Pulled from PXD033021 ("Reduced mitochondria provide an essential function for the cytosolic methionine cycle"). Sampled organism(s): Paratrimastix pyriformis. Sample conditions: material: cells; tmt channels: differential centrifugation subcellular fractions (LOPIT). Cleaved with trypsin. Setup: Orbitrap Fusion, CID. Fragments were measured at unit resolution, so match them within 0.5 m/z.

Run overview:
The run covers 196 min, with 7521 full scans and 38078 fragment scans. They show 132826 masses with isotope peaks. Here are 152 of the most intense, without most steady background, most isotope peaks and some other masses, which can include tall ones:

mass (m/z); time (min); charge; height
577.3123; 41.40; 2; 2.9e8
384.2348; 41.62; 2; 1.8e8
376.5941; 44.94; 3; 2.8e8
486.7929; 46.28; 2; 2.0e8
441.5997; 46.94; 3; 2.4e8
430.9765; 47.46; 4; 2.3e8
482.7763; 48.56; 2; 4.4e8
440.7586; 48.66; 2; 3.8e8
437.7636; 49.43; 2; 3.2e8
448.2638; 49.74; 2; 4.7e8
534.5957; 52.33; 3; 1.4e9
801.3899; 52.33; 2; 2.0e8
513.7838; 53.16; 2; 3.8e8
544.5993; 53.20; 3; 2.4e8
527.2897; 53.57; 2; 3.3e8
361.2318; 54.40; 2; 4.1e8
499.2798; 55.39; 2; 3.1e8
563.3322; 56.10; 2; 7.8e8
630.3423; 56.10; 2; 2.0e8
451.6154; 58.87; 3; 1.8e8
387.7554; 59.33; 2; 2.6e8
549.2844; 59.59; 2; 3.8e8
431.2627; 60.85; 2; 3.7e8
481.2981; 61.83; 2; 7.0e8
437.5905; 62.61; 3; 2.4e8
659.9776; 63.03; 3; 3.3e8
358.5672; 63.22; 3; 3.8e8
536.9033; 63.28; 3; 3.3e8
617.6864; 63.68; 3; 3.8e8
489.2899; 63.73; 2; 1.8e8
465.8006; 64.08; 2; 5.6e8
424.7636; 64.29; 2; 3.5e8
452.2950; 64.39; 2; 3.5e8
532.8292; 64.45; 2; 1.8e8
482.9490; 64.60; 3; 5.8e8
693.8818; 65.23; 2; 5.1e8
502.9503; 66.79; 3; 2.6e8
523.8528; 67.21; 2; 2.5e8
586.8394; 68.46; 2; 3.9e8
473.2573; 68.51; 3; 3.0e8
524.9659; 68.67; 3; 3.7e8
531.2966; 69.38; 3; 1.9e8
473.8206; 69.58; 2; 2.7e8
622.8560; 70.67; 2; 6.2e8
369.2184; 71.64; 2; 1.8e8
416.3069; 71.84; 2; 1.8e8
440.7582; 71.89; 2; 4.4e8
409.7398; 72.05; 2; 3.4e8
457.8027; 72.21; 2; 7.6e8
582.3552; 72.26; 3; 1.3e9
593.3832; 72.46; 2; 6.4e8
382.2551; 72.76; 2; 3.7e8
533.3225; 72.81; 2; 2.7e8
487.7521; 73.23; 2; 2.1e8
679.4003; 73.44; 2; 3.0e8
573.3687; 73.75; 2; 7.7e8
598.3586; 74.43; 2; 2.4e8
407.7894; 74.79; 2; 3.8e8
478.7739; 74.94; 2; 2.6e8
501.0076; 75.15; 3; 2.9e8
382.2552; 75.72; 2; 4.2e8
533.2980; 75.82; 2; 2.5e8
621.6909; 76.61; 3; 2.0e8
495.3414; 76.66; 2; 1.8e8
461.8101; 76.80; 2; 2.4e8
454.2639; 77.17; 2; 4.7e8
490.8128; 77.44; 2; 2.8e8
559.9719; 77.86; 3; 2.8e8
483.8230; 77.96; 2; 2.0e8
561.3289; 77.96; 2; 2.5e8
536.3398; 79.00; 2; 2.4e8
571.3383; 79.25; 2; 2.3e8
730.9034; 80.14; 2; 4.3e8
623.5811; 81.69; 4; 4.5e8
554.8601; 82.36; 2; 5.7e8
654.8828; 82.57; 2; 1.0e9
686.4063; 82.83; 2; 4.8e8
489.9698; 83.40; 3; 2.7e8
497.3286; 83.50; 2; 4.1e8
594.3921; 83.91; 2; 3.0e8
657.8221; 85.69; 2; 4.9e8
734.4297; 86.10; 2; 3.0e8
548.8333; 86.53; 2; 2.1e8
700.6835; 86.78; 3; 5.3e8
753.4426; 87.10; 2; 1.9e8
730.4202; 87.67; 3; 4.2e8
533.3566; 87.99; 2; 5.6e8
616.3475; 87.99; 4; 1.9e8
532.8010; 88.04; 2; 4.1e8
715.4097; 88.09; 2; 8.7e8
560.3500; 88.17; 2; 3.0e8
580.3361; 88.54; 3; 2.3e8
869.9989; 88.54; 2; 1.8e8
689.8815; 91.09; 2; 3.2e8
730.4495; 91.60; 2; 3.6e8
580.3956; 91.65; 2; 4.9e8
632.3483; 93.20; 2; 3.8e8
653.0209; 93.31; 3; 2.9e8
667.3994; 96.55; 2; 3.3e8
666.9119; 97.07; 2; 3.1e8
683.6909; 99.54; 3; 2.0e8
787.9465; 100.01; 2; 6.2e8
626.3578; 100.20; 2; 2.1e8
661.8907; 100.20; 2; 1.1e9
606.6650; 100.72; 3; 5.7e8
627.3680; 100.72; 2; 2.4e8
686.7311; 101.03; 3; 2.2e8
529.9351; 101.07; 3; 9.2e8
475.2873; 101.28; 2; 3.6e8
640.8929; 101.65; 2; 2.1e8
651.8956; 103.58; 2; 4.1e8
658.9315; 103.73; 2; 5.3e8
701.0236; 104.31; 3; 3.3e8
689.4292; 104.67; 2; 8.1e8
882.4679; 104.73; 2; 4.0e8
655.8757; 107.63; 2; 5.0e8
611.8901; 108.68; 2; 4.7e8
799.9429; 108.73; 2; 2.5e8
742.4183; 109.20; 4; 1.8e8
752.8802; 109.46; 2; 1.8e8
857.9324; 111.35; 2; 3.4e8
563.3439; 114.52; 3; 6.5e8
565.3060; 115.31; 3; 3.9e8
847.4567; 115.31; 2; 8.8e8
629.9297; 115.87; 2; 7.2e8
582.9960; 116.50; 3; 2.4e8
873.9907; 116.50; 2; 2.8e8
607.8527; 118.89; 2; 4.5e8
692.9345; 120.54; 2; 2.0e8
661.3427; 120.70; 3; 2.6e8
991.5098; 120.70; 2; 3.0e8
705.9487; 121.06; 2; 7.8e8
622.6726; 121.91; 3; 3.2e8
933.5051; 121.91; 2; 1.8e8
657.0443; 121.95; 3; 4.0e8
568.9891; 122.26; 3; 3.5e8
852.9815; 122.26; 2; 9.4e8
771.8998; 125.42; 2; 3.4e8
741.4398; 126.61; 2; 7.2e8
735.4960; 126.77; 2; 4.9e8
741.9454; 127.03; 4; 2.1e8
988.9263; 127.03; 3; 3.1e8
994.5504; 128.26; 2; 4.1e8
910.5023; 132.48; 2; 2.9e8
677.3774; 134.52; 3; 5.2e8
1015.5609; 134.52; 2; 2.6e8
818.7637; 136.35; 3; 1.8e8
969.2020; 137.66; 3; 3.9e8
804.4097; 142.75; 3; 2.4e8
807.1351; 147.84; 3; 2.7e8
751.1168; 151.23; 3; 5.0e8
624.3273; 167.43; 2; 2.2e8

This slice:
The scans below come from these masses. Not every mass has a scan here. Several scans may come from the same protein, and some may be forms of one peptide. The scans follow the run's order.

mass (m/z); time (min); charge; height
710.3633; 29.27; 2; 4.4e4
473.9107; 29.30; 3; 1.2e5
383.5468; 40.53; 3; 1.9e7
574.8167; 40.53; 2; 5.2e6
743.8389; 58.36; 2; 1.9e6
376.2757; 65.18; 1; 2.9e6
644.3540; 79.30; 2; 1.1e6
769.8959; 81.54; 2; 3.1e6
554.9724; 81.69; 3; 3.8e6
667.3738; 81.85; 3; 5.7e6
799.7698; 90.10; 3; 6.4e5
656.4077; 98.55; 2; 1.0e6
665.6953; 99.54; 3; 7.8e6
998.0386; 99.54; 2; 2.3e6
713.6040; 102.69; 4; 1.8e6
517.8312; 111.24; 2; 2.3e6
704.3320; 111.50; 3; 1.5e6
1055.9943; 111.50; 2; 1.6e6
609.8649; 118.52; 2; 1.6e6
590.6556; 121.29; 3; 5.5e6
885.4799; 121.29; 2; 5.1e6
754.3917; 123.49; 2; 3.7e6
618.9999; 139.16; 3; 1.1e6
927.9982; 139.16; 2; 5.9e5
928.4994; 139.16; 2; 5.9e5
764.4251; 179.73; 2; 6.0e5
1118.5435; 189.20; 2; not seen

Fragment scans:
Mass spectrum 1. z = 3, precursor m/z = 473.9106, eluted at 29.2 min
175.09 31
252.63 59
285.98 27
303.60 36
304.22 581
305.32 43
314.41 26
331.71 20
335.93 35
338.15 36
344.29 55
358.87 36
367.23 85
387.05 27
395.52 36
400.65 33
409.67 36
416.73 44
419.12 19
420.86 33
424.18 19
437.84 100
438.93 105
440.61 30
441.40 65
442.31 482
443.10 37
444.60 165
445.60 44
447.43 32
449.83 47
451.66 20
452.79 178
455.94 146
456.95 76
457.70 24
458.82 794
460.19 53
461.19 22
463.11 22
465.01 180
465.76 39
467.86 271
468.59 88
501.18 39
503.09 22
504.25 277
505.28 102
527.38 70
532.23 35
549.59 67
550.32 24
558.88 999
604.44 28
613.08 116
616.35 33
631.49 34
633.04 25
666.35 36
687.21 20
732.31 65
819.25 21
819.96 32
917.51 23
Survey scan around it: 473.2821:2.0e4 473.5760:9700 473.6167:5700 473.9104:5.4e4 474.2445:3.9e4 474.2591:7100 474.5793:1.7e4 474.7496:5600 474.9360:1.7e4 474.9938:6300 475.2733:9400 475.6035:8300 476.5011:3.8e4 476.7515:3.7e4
Identified fragments: b8++ = 558.88, y8++ = 458.82, y2 = 304.22, b2 = 504.25, p-H2O+++ = 467.86, b6++ = 444.60, b2 isotope = 505.28, b1 = 367.23, y9++ = 527.38, y6 = 732.31, y4 = 532.23, y1 = 175.09, y7 = 819.25, y3 = 419.12
Top hit: (tmt)-HHPSEALDER (confidence 99%)
From: Lupus brain antigen (PAPYR_5021, A0ABQ8UKL9)

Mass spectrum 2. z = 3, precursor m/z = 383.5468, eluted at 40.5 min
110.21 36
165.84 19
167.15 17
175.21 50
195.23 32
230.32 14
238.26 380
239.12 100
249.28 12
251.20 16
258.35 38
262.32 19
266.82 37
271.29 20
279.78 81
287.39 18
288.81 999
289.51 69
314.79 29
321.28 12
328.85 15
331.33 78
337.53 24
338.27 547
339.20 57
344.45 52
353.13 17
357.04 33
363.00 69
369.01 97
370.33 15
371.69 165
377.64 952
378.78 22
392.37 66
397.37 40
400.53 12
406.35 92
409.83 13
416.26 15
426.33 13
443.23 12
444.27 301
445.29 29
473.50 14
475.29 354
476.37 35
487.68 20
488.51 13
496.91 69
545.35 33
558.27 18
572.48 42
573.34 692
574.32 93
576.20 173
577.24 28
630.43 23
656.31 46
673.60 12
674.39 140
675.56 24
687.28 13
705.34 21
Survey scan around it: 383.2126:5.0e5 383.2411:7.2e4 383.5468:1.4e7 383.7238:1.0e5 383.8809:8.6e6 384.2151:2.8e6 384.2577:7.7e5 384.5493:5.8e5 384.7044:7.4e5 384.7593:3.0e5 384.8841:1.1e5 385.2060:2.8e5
Identified fragments: y4++ = 288.81, p-H2O+++ = 377.64, b3 = 573.34, y2 = 338.27, y3++ = 238.26, y3 = 475.29, b2 = 444.27, y4 = 576.20, b4 = 674.39, b3 isotope = 574.32, b5++ = 406.35, y4-H2O++ = 279.78, b1 = 331.33, y1 = 175.21, imm H = 110.21, y3 isotope = 476.37, a3 = 545.35, b2 isotope = 445.29, y4 isotope = 577.24, b4 isotope = 675.56, y5 = 705.34
Top hit: (tmt)-TLETHYR (confidence 99%)
From: pyruvate, phosphate dikinase (PAPYR_9710, A0ABQ8UCJ7)

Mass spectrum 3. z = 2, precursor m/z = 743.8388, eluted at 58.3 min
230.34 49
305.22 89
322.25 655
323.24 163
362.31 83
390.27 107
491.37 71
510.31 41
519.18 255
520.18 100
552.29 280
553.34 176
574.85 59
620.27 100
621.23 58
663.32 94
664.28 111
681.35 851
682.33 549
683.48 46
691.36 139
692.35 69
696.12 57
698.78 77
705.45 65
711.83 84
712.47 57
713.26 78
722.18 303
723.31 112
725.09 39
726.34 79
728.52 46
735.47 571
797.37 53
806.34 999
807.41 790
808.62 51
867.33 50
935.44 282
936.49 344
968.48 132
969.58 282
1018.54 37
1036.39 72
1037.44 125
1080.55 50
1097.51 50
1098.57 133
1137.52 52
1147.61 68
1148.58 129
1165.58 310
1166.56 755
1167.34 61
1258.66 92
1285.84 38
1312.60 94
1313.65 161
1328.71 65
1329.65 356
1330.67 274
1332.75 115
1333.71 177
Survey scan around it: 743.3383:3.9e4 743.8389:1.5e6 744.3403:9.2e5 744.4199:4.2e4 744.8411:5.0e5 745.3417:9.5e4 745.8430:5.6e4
Identified fragments: b5 = 806.34, y5 = 681.35, y2 = 322.25, b8 = 1165.58, b6 = 935.44, y4 = 552.29, b2 = 519.18, b4 = 691.36, y8 = 968.48, y5-NH3 = 664.28, b1 = 390.27, b3 = 620.27, b2 isotope = 520.18, b9 = 1312.60, a4 or y5-H2O = 663.32, y2-NH3 = 305.22, a1 = 362.31, b7 = 1036.39, a2 = 491.37, b4 isotope = 692.35, b8-H2O = 1147.61, a8 = 1137.52, y9-NH3 = 1080.55, y7 = 867.33, y9 = 1097.51, b7-H2O = 1018.54
Top hit: (tmt)-C(cam)ETADETEFR (confidence 99%)
From: Membrane protein (PAPYR_2496, A0ABQ8UPE7)

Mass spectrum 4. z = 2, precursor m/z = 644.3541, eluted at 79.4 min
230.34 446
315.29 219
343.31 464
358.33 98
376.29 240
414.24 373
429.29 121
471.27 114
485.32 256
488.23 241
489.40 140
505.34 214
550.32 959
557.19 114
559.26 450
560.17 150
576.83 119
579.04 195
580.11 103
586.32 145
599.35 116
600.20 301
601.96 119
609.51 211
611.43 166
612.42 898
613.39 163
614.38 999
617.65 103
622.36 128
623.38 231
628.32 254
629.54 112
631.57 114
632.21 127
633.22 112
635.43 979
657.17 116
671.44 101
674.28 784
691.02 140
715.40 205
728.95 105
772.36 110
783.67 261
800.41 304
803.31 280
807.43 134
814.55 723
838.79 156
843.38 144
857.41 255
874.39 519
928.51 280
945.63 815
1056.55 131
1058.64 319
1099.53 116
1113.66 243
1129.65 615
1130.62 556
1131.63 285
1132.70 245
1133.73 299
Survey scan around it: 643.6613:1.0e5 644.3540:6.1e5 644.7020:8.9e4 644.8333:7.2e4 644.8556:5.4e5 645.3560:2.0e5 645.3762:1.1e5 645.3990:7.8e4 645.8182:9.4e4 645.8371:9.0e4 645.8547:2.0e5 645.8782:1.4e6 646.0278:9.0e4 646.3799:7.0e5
Identified fragments: b4 = 614.38, p-H2O++ = 635.43, y9 = 945.63, y6 = 674.28, y8 = 874.39, b1 = 343.31, b2 = 414.24, b5 = 800.41, b7 = 928.51, y7 = 803.31, b3 = 485.32, b6 = 857.41, b9 = 1113.66, y5 = 488.23, a1 = 315.29, a4 = 586.32, b8 = 1056.55
Top hit: (tmt)-LAAEWGAQGR (confidence 99%)
From: RAB36 member RAS oncogene family protein (PAPYR_5851, A0ABQ8UGS7)

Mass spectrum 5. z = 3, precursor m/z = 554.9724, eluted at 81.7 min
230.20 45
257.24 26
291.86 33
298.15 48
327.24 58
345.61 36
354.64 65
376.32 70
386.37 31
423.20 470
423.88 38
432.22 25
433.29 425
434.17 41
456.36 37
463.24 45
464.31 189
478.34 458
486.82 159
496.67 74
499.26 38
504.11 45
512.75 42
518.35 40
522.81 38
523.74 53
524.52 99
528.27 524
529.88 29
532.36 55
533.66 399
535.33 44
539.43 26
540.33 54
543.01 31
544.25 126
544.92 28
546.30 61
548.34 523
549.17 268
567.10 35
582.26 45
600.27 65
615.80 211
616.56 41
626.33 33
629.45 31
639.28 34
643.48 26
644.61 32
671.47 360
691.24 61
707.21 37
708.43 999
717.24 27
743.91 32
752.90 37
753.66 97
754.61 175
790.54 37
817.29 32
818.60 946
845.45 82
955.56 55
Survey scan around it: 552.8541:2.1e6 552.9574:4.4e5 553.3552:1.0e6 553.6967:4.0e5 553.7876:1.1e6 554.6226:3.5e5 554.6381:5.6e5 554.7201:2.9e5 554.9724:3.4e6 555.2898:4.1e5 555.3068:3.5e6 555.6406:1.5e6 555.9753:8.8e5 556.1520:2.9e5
Identified fragments: y4 = 708.43, b6 = 818.60, y3 = 548.34, y5++ = 423.20, b7++ = 478.34, y2 = 433.29, b5 = 671.47, b9++ = 615.80, y5 = 845.45, y1 = 376.32, y7++ = 532.36, b7 = 955.56, y2 isotope = 434.17, b2 = 386.37
Top hit: (tmt)-GVLTAFHC(cam)DGK(tmt) (confidence 99%)
From: F-box domain-containing protein (PAPYR_4263, A0ABQ8UM63)

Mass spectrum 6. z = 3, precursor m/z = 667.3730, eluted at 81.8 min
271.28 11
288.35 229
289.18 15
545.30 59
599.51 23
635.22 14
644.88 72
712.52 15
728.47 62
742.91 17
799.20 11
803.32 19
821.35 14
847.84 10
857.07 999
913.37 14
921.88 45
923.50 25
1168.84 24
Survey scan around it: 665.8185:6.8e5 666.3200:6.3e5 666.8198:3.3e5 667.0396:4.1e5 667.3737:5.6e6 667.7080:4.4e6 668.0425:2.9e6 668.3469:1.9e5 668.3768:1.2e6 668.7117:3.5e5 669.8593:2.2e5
Identified fragments: b11++ = 857.07, y2 = 288.35, b7++ = 644.88, y10++ = 728.47, b3 = 545.30, y8++ = 599.51, y6 = 712.52
Top hit: (tmt)-EADEEQK(tmt)PVIDLR (confidence 99%)
From: Ras-related protein Rab-4B (PAPYR_10434, A0ABQ8UA74)

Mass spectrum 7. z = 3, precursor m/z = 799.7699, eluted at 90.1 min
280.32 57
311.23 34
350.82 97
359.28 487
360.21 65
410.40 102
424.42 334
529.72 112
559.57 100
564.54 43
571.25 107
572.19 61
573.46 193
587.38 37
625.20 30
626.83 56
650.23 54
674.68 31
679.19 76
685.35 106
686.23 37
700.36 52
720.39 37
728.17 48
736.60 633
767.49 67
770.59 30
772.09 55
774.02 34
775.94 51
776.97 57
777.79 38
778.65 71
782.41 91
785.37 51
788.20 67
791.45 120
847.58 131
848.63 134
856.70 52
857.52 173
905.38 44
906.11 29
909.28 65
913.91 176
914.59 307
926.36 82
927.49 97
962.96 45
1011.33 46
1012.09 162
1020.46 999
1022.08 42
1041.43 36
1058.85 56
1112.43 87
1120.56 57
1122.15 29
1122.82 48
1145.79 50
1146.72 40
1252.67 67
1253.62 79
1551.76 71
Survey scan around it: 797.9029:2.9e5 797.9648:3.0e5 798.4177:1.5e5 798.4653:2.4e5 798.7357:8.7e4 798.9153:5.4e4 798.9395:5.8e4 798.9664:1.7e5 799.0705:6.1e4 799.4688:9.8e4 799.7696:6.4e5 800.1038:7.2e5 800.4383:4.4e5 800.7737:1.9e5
Identified fragments: b14++ = 1020.46, b9++ = 736.60, y3 = 359.28, b3++ = 424.42, b6++ = 573.46, b12++ = 913.91, b3 = 847.58, b10-H2O++ = 791.45, b5++ = 529.72, y5 = 571.25, y6 = 685.35, a1 = 559.57, b2++ = 350.82, b16++ = 1112.43, y8 = 926.36, y11 = 1252.67, y3 isotope = 360.21, y11++ = 626.83, b2 = 700.36, y14++ = 775.94, b6 = 1145.79, b6 isotope = 1146.72, b1 = 587.38, y6 isotope = 686.23, y9 = 1041.43, y16++ = 906.11
Top hit: (tmt)-K(tmt)LFPNSPNDQLNPDPSR (confidence 99%)
From: Membrane-bound O-acyltransferase family MBOAT protein (PAPYR_2729, A0ABQ8UVV3)

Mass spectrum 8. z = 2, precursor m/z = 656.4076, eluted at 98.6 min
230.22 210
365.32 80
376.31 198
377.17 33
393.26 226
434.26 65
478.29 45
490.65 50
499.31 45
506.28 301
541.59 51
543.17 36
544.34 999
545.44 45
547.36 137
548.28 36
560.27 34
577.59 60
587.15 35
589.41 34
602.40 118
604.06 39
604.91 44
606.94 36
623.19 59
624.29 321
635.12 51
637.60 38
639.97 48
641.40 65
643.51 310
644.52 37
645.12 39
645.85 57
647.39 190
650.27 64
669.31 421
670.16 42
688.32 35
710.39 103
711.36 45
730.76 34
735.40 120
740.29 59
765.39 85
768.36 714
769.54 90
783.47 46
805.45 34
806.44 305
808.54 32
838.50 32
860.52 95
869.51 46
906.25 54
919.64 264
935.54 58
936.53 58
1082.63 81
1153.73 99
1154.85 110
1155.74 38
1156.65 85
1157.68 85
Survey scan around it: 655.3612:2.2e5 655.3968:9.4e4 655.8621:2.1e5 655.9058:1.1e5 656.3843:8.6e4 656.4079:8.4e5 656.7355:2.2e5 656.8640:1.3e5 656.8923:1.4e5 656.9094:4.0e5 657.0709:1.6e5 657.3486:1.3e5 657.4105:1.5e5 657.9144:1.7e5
Identified fragments: y3 = 544.34, b4 = 768.36, b3 = 669.31, y4 = 643.51, y5 = 806.44, b2 = 506.28, y6 = 919.64, b1 = 393.26, y1 = 376.31, p-H2O++ = 647.39, b4 isotope = 769.54, a1 = 365.32, a3 = 641.40, a2 = 478.29, y3 isotope = 545.44, b3 isotope = 670.16, y4 isotope = 644.52, y1 isotope = 377.17
Top hit: (tmt)-YLYVPAK(tmt) (confidence 95%)
From: Membrane-bound O-acyltransferase family MBOAT protein (PAPYR_2729, A0ABQ8UVV3)

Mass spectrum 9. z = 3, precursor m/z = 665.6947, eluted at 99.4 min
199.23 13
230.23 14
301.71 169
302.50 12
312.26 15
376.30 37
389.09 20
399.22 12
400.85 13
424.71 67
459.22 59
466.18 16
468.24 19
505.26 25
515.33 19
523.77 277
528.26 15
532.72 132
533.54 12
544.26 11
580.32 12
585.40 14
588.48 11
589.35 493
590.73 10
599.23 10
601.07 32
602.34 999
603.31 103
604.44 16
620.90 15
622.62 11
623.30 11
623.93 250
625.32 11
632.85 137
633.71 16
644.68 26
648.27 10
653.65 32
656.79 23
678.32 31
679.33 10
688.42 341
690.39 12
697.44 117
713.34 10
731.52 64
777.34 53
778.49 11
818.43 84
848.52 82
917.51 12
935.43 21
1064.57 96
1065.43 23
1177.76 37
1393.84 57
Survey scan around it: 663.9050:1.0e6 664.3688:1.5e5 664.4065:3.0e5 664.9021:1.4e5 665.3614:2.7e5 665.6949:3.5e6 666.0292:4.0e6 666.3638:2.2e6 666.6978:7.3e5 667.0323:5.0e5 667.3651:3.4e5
Identified fragments: y3 = 602.34, b9++ = 589.35, b11-H2O++ = 688.42, b8-H2O++ = 523.77, b10-H2O++ = 623.93, y3++ = 301.71, b10++ = 632.85, b8++ = 532.72, b11++ = 697.44, y3 isotope = 603.31, b8 = 1064.57, y5 = 818.43, b6 = 848.52, y4 = 731.52, b7-H2O++ = 459.22, b11 = 1393.84, b5 = 777.34, y1 = 376.30, b9 = 1177.76, y9-H2O++ = 601.07, b4 = 678.32, y2 = 505.26, b8 isotope = 1065.43, b7 = 935.43, b5 isotope = 778.49, b4 isotope = 679.33
Top hit: (tmt)-EGVYVASELSEPEK(tmt) (confidence 99%)
From: Stromal cell-derived factor 2 (PAPYR_3825, A0ABQ8UPZ2)

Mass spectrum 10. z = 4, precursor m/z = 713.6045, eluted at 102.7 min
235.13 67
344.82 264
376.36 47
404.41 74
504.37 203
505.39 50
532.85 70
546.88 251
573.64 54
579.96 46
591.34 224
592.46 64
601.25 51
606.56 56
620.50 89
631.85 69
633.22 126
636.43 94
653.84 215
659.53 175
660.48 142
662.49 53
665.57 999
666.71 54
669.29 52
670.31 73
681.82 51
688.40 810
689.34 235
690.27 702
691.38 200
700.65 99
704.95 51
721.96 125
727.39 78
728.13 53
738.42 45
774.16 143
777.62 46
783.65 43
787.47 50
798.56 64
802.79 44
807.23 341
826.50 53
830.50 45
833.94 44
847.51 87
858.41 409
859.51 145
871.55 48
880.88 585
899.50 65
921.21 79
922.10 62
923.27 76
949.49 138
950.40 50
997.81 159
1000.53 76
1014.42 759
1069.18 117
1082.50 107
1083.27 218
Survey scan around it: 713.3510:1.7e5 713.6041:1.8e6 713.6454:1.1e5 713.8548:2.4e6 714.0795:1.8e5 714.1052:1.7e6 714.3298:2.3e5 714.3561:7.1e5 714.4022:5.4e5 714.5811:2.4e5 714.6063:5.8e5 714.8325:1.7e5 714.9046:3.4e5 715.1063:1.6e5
Identified fragments: y15+++ = 665.57, y5 = 688.40, b15++ = 1014.42, b4 = 690.27, y13++ = 880.88, b6 = 858.41, y12++ = 807.23, y5++ = 344.82, b8++ = 546.88, y5 isotope = 689.34, y4 = 591.34, y10++ = 653.84, y3 = 504.37, b4 isotope = 691.38, y15++ = 997.81, b6 isotope = 859.51, b11++ = 774.16, y14+++ = 633.22, b16++ = 1082.50, b10++ = 700.65, b9++ = 620.50, b12++ = 847.51, y5-H2O = 670.31, y4 isotope = 592.46, b5 = 787.47, y3 isotope = 505.39, y1 = 376.36
Top hit: (tmt)-TETEPAPHFC(cam)FFFGEHPSGAK(tmt) (confidence 99%)
From: pyruvate, phosphate dikinase (PAPYR_9710, A0ABQ8UCJ7)

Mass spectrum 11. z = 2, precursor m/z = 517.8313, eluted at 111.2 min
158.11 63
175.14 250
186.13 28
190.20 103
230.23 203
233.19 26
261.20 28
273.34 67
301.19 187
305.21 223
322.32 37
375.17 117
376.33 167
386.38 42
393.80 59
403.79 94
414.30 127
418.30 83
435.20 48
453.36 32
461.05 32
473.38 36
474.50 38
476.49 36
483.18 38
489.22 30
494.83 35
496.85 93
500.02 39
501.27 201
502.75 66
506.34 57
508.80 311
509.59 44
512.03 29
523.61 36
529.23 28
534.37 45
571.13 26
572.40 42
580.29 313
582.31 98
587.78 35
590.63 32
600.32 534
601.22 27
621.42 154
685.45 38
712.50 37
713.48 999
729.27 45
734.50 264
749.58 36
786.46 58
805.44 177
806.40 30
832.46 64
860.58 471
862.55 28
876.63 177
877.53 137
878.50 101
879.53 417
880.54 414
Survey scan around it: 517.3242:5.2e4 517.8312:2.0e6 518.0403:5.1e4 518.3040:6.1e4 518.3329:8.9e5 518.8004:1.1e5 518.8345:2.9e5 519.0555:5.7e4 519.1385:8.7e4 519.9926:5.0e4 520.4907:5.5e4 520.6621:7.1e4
Identified fragments: b5 = 713.48, b4 = 600.32, b6 = 860.58, p-H2O++ = 508.80, y6 = 734.50, y1 = 175.14, y2-NH3 = 305.21, b3 = 501.27, b1 = 301.19, y5 = 621.42, b2 = 414.30, b4-H2O = 582.31, y3-NH3 = 418.30, y1-NH3 = 158.11, y3 = 435.20, y4 = 534.37, a4 = 572.40, a2 = 386.38, a5 = 685.45, y2 = 322.32, a3 = 473.38, b4 isotope = 601.22
Top hit: (tmt)-ALSVLFR (confidence 99%)
From: Lupus brain antigen (PAPYR_5021, A0ABQ8UKL9)

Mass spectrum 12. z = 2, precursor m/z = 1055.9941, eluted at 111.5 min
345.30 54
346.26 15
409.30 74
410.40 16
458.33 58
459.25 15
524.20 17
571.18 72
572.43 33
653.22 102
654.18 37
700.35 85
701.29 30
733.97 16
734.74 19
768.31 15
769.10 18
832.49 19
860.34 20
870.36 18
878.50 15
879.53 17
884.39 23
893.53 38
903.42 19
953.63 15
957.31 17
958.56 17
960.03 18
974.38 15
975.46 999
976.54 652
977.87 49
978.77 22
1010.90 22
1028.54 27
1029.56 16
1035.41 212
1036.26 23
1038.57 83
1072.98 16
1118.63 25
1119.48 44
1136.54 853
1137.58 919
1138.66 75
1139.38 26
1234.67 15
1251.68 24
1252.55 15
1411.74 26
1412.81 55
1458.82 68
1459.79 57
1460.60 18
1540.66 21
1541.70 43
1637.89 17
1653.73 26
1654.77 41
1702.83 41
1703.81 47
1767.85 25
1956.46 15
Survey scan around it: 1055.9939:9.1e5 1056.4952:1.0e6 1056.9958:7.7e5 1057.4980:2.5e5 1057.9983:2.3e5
Identified fragments: b6 = 975.46, y10 = 1136.54, b6 isotope = 976.54, y5 = 653.22, b4 = 700.35, y3 = 409.30, b3 = 571.18, b11 = 1458.82, b2 = 458.33, b11 isotope = 1459.79, b1 = 345.30, b13 isotope = 1703.81, y10-NH3 = 1119.48, b13 = 1702.83, y5 isotope = 654.18, b4 isotope = 701.29, y14 = 1653.73, y12 = 1411.74, y10-H2O = 1118.63, y11 = 1251.68, y13 = 1540.66, b5 = 860.34, y3 isotope = 410.40, y11 isotope = 1252.55, b2 isotope = 459.25, y6 = 768.31
Top hit: (tmt)-DILEC(cam)DPGLTDEDYAR (confidence 99%)
From: Lupus brain antigen (PAPYR_5021, A0ABQ8UKL9)

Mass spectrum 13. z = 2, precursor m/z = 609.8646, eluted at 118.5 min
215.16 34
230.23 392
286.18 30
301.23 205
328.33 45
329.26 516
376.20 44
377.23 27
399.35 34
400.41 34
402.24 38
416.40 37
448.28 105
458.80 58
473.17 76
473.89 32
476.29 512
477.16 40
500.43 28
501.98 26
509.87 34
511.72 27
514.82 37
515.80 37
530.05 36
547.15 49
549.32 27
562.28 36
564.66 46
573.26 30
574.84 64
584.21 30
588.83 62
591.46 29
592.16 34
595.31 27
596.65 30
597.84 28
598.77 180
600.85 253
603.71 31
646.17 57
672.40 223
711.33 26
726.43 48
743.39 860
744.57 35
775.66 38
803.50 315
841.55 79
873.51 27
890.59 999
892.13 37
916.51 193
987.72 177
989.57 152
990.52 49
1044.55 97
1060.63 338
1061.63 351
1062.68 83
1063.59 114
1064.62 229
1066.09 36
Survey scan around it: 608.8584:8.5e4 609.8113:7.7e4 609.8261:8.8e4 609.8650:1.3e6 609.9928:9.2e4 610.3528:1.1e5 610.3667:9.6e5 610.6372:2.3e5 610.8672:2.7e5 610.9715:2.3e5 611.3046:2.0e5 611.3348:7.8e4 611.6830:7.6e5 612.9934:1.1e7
Identified fragments: y8 = 890.59, y7 = 743.39, b1 = 329.26, b2 = 476.29, b5 = 803.50, p-H2O++ = 600.85, b4 = 672.40, a1 = 301.23, b6 = 916.51, b7 = 987.72, a2 = 448.28, b8 = 1044.55, y7-NH3 = 726.43, b2 isotope = 477.16, y7 isotope = 744.57, y2-NH3 = 215.16, b3 = 573.26, y3-NH3 = 286.18, y8-NH3 = 873.51
Top hit: (tmt)-VFPVMLAGR (confidence 99%)
From: Lysosomal dipeptide transporter MFSD1 (PAPYR_8479, A0ABQ8UDY7)

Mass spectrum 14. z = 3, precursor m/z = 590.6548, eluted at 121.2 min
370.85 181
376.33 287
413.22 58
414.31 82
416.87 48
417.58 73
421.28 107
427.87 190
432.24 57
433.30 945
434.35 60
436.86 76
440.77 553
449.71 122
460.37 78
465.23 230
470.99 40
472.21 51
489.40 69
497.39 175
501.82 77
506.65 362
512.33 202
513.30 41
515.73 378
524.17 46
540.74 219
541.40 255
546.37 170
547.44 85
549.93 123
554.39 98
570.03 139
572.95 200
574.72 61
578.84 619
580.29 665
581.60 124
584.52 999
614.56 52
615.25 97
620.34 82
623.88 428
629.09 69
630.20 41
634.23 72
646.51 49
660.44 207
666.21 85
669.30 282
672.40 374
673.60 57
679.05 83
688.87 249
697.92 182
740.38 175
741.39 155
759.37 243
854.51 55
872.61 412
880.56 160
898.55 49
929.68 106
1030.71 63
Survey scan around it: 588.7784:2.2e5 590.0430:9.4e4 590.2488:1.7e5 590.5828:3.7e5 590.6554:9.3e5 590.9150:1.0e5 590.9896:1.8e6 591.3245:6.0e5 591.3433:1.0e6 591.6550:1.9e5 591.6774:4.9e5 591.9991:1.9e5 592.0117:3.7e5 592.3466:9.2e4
Identified fragments: y2 = 433.30, y3 = 580.29, b6 = 872.61, b8++ = 515.73, b4 = 672.40, y7++ or b8-H2O++ = 506.65, y1 = 376.33, b10++ = 669.30, b11-H2O++ = 688.87, b5 = 759.37, b7++ = 465.23, b10-H2O++ = 660.44, b6-H2O++ = 427.87, b11++ = 697.92, y4++ = 370.85, y4 = 740.38, y7-H2O++ = 497.39, y8++ = 549.93, y6++ = 449.71, y5++ = 421.28, b2 = 460.37, b6++ = 436.86, y2 isotope = 434.35, a2 = 432.24, b6-H2O = 854.51, y6 = 898.55
Top hit: (tmt)-DDLVSIGTC(cam)FGK(tmt) (confidence 99%)
From: 60S ribosome subunit biogenesis protein NIP7 homolog (PAPYR_4302, A0ABQ8UL82)

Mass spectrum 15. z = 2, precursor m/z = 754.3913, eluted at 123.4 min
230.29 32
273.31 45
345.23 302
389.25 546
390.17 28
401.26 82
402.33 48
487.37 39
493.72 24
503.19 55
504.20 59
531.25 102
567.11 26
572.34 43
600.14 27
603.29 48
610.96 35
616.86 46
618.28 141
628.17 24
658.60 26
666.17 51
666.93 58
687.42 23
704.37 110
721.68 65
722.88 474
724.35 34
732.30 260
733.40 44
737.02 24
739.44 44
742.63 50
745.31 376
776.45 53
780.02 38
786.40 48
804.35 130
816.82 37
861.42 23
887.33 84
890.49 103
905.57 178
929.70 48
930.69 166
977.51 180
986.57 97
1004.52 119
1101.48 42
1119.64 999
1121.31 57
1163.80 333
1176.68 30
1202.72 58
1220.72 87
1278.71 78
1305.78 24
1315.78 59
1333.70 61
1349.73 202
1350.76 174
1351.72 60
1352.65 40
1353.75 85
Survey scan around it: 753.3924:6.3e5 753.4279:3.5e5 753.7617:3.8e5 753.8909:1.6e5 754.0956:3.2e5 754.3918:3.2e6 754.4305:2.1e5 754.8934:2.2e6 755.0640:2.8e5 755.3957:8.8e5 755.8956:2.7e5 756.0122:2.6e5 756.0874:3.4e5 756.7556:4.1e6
Identified fragments: b7 = 1119.64, y3 = 389.25, p-H2O++ = 745.31, y9 = 1163.80, b1 = 345.23, y8 = 977.51, b5 = 905.57, b3 = 618.28, b4 = 804.35, b6 = 1004.52, y6 = 704.37, y7 = 890.49, b2 = 531.25, b6-H2O = 986.57, b8 = 1220.72, b5-H2O = 887.33, b9 = 1333.70, b9-H2O = 1315.78, y4 = 504.20, b8-H2O = 1202.72, a4 = 776.45, b4-H2O = 786.40, y5 = 603.29, b7-H2O = 1101.48, y3 isotope = 390.17, a9 = 1305.78, y6-NH3 = 687.42
Top hit: (tmt)-DWSWTVDTLR (confidence 99%)
From: Membrane-bound O-acyltransferase family MBOAT protein (PAPYR_2729, A0ABQ8UVV3)

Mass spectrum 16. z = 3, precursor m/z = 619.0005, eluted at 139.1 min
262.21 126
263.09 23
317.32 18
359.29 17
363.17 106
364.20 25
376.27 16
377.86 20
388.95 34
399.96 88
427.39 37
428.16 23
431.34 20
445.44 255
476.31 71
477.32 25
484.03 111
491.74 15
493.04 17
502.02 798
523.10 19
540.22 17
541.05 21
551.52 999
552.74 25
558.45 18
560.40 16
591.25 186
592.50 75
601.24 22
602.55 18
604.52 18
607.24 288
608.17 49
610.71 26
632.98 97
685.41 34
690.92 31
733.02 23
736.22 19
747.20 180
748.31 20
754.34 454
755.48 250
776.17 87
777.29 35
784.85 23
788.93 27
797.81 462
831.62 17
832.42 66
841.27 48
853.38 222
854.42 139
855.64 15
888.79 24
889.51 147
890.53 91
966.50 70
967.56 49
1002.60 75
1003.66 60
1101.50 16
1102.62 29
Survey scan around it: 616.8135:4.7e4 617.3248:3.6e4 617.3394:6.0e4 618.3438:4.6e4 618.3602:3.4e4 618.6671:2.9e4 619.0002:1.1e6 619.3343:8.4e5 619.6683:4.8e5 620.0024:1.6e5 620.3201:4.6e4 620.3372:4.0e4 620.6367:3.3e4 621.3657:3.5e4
Identified fragments: b8++ = 551.52, b7++ = 502.02, b12++ = 797.81, y6 = 754.34, b6++ = 445.44, y6 isotope = 755.48, y7 = 853.38, y5 = 591.25, b11++ = 747.20, b6 = 889.51, y7 isotope = 854.42, y2 = 262.21, y8++ = 484.03, y3 = 363.17, b9++ = 632.98, b6 isotope = 890.53, b7 = 1002.60, y4 = 476.31, y8 = 966.50, b7 isotope = 1003.66, y8 isotope = 967.56, y7++ = 427.39, y3 isotope = 364.20, y4 isotope = 477.32, y6++ = 377.86
Top hit: (tmt)-ESIGC(cam)ILVYDITSR (confidence 99%)
From: Ras-related protein Rab-4B (PAPYR_10434, A0ABQ8UA74)

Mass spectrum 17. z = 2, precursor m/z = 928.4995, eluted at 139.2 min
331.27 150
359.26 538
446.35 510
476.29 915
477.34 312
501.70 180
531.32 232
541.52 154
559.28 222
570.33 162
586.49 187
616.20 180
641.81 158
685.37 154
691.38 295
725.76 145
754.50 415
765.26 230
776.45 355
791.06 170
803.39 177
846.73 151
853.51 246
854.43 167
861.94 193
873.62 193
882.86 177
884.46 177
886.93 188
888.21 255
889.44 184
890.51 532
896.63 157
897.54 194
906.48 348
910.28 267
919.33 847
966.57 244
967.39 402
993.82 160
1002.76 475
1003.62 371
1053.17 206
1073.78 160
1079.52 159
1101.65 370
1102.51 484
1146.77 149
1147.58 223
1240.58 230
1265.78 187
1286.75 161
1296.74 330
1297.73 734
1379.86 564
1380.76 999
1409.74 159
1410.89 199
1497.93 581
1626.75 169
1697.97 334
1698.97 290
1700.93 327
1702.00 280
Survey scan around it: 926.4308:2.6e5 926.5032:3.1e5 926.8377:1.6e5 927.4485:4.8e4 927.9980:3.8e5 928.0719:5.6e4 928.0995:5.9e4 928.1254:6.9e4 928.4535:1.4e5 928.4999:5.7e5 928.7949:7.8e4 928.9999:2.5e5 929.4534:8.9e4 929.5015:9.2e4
Identified fragments: y4 = 476.29, p-H2O++ = 919.33, b10 = 1379.86, b1 = 359.26, b2 = 446.35, b7 = 1002.76, y6 = 754.50, b7 isotope = 1003.62, b8 = 1101.65, b5 = 776.45, y11 = 1296.74, y4 isotope = 477.34, y7 = 853.51, y8 = 966.57, a3 = 531.32, b3 = 559.28, y7 isotope = 854.43, y12 = 1409.74, b3-H2O = 541.52, a1 = 331.27
Top hit: (tmt)-ESIGC(cam)ILVYDITSR as its M+1 isotope (confidence 99%)
From: Ras-related protein Rab-4B (PAPYR_10434, A0ABQ8UA74)

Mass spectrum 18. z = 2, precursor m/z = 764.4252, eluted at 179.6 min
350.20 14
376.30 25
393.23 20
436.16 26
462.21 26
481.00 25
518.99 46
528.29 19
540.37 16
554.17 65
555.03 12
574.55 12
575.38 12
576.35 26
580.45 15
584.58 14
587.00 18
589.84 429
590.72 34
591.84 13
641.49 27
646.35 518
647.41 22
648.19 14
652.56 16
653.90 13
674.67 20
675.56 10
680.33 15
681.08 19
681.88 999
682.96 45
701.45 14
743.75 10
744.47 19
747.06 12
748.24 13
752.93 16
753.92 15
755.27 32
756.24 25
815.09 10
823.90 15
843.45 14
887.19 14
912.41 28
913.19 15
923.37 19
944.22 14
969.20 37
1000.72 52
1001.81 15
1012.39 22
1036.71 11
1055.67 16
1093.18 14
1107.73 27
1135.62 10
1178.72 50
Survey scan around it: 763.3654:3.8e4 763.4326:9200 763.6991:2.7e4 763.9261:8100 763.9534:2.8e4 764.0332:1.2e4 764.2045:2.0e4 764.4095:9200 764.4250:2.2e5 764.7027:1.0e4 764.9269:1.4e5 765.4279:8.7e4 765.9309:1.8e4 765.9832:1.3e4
Identified fragments: b10 = 1178.72, b3 = 641.49, b9 = 1107.73
Top hit: (tmt)-YFTGPGALAALAF (confidence 90%)
From: Membrane-bound O-acyltransferase family MBOAT protein (PAPYR_2729, A0ABQ8UVV3)

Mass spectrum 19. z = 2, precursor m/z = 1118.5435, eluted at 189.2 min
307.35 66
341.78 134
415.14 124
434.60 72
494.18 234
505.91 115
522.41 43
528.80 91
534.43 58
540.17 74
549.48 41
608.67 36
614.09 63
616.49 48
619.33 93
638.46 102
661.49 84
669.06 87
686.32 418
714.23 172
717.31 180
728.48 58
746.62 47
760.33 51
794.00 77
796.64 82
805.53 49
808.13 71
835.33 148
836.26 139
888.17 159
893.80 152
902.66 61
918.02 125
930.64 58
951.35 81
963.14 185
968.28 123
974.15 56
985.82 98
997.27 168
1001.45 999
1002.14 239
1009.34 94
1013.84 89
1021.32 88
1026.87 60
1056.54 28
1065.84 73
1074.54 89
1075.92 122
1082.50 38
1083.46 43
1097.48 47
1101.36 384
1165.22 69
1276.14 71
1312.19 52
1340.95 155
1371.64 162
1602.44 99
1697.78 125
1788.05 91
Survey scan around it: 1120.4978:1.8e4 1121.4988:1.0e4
Identified fragments: no ion series assigned
Top hit: unassigned

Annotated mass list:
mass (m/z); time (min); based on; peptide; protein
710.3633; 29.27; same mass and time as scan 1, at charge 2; (tmt)-HHPSEALDER; Lupus brain antigen (A0ABQ8UKL9)
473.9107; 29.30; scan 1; (tmt)-HHPSEALDER; Lupus brain antigen (A0ABQ8UKL9)
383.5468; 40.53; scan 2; (tmt)-TLETHYR; pyruvate, phosphate dikinase (A0ABQ8UCJ7)
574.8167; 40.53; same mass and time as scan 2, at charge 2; (tmt)-TLETHYR; pyruvate, phosphate dikinase (A0ABQ8UCJ7)
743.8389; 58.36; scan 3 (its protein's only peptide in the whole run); (tmt)-C(cam)ETADETEFR; Membrane protein (A0ABQ8UPE7) (rests on one peptide)
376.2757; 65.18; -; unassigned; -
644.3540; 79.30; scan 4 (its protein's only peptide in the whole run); (tmt)-LAAEWGAQGR; RAB36 member RAS oncogene family protein (A0ABQ8UGS7) (rests on one peptide)
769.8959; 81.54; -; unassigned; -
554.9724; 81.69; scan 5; (tmt)-GVLTAFHC(cam)DGK(tmt); F-box domain-containing protein (A0ABQ8UM63)
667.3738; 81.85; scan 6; (tmt)-EADEEQK(tmt)PVIDLR; Ras-related protein Rab-4B (A0ABQ8UA74)
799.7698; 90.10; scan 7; (tmt)-K(tmt)LFPNSPNDQLNPDPSR; Membrane-bound O-acyltransferase family MBOAT protein (A0ABQ8UVV3)
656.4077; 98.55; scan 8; (tmt)-YLYVPAK(tmt); Membrane-bound O-acyltransferase family MBOAT protein (A0ABQ8UVV3)
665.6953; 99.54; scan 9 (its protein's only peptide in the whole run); (tmt)-EGVYVASELSEPEK(tmt); Stromal cell-derived factor 2 (A0ABQ8UPZ2) (rests on one peptide)
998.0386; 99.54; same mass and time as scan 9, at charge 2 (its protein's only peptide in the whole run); (tmt)-EGVYVASELSEPEK(tmt); Stromal cell-derived factor 2 (A0ABQ8UPZ2) (rests on one peptide)
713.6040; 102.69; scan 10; (tmt)-TETEPAPHFC(cam)FFFGEHPSGAK(tmt); pyruvate, phosphate dikinase (A0ABQ8UCJ7)
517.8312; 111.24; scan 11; (tmt)-ALSVLFR; Lupus brain antigen (A0ABQ8UKL9)
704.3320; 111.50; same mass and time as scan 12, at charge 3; (tmt)-DILEC(cam)DPGLTDEDYAR; Lupus brain antigen (A0ABQ8UKL9)
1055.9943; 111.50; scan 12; (tmt)-DILEC(cam)DPGLTDEDYAR; Lupus brain antigen (A0ABQ8UKL9)
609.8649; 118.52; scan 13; (tmt)-VFPVMLAGR; Lysosomal dipeptide transporter MFSD1 (A0ABQ8UDY7)
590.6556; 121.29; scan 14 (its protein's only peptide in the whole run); (tmt)-DDLVSIGTC(cam)FGK(tmt); 60S ribosome subunit biogenesis protein NIP7 homolog (A0ABQ8UL82) (rests on one peptide)
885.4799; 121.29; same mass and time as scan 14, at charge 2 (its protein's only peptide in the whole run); (tmt)-DDLVSIGTC(cam)FGK(tmt); 60S ribosome subunit biogenesis protein NIP7 homolog (A0ABQ8UL82) (rests on one peptide)
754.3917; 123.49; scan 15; (tmt)-DWSWTVDTLR; Membrane-bound O-acyltransferase family MBOAT protein (A0ABQ8UVV3)
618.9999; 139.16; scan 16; (tmt)-ESIGC(cam)ILVYDITSR; Ras-related protein Rab-4B (A0ABQ8UA74)
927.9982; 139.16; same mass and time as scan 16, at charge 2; (tmt)-ESIGC(cam)ILVYDITSR; Ras-related protein Rab-4B (A0ABQ8UA74)
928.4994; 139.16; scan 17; (tmt)-ESIGC(cam)ILVYDITSR as its M+1 isotope; Ras-related protein Rab-4B (A0ABQ8UA74)
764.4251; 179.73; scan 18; (tmt)-YFTGPGALAALAF; Membrane-bound O-acyltransferase family MBOAT protein (A0ABQ8UVV3)
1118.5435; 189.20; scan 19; unassigned; -

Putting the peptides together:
- Scans 1, 11 and 12: 3 peptides of Lupus brain antigen (PAPYR_5021, A0ABQ8UKL9). These scans cover residues 718-733 and 2392-2408 of its 2858 residues.
- Scans 2 and 10: 2 peptides of pyruvate, phosphate dikinase (PAPYR_9710, A0ABQ8UCJ7). These scans cover residues 20-40 and 328-334 of its 1028 residues.
- Scans 6, 16 and 17: 2 peptides of Ras-related protein Rab-4B (PAPYR_10434, A0ABQ8UA74). These scans cover residues 80-93 and 214-226 of its 236 residues.
- Scans 7, 8, 15 and 18: 4 peptides of Membrane-bound O-acyltransferase family MBOAT protein (PAPYR_2729, A0ABQ8UVV3). These scans cover residues 91-107, 439-445, 540-549 and 551-563 of its 586 residues.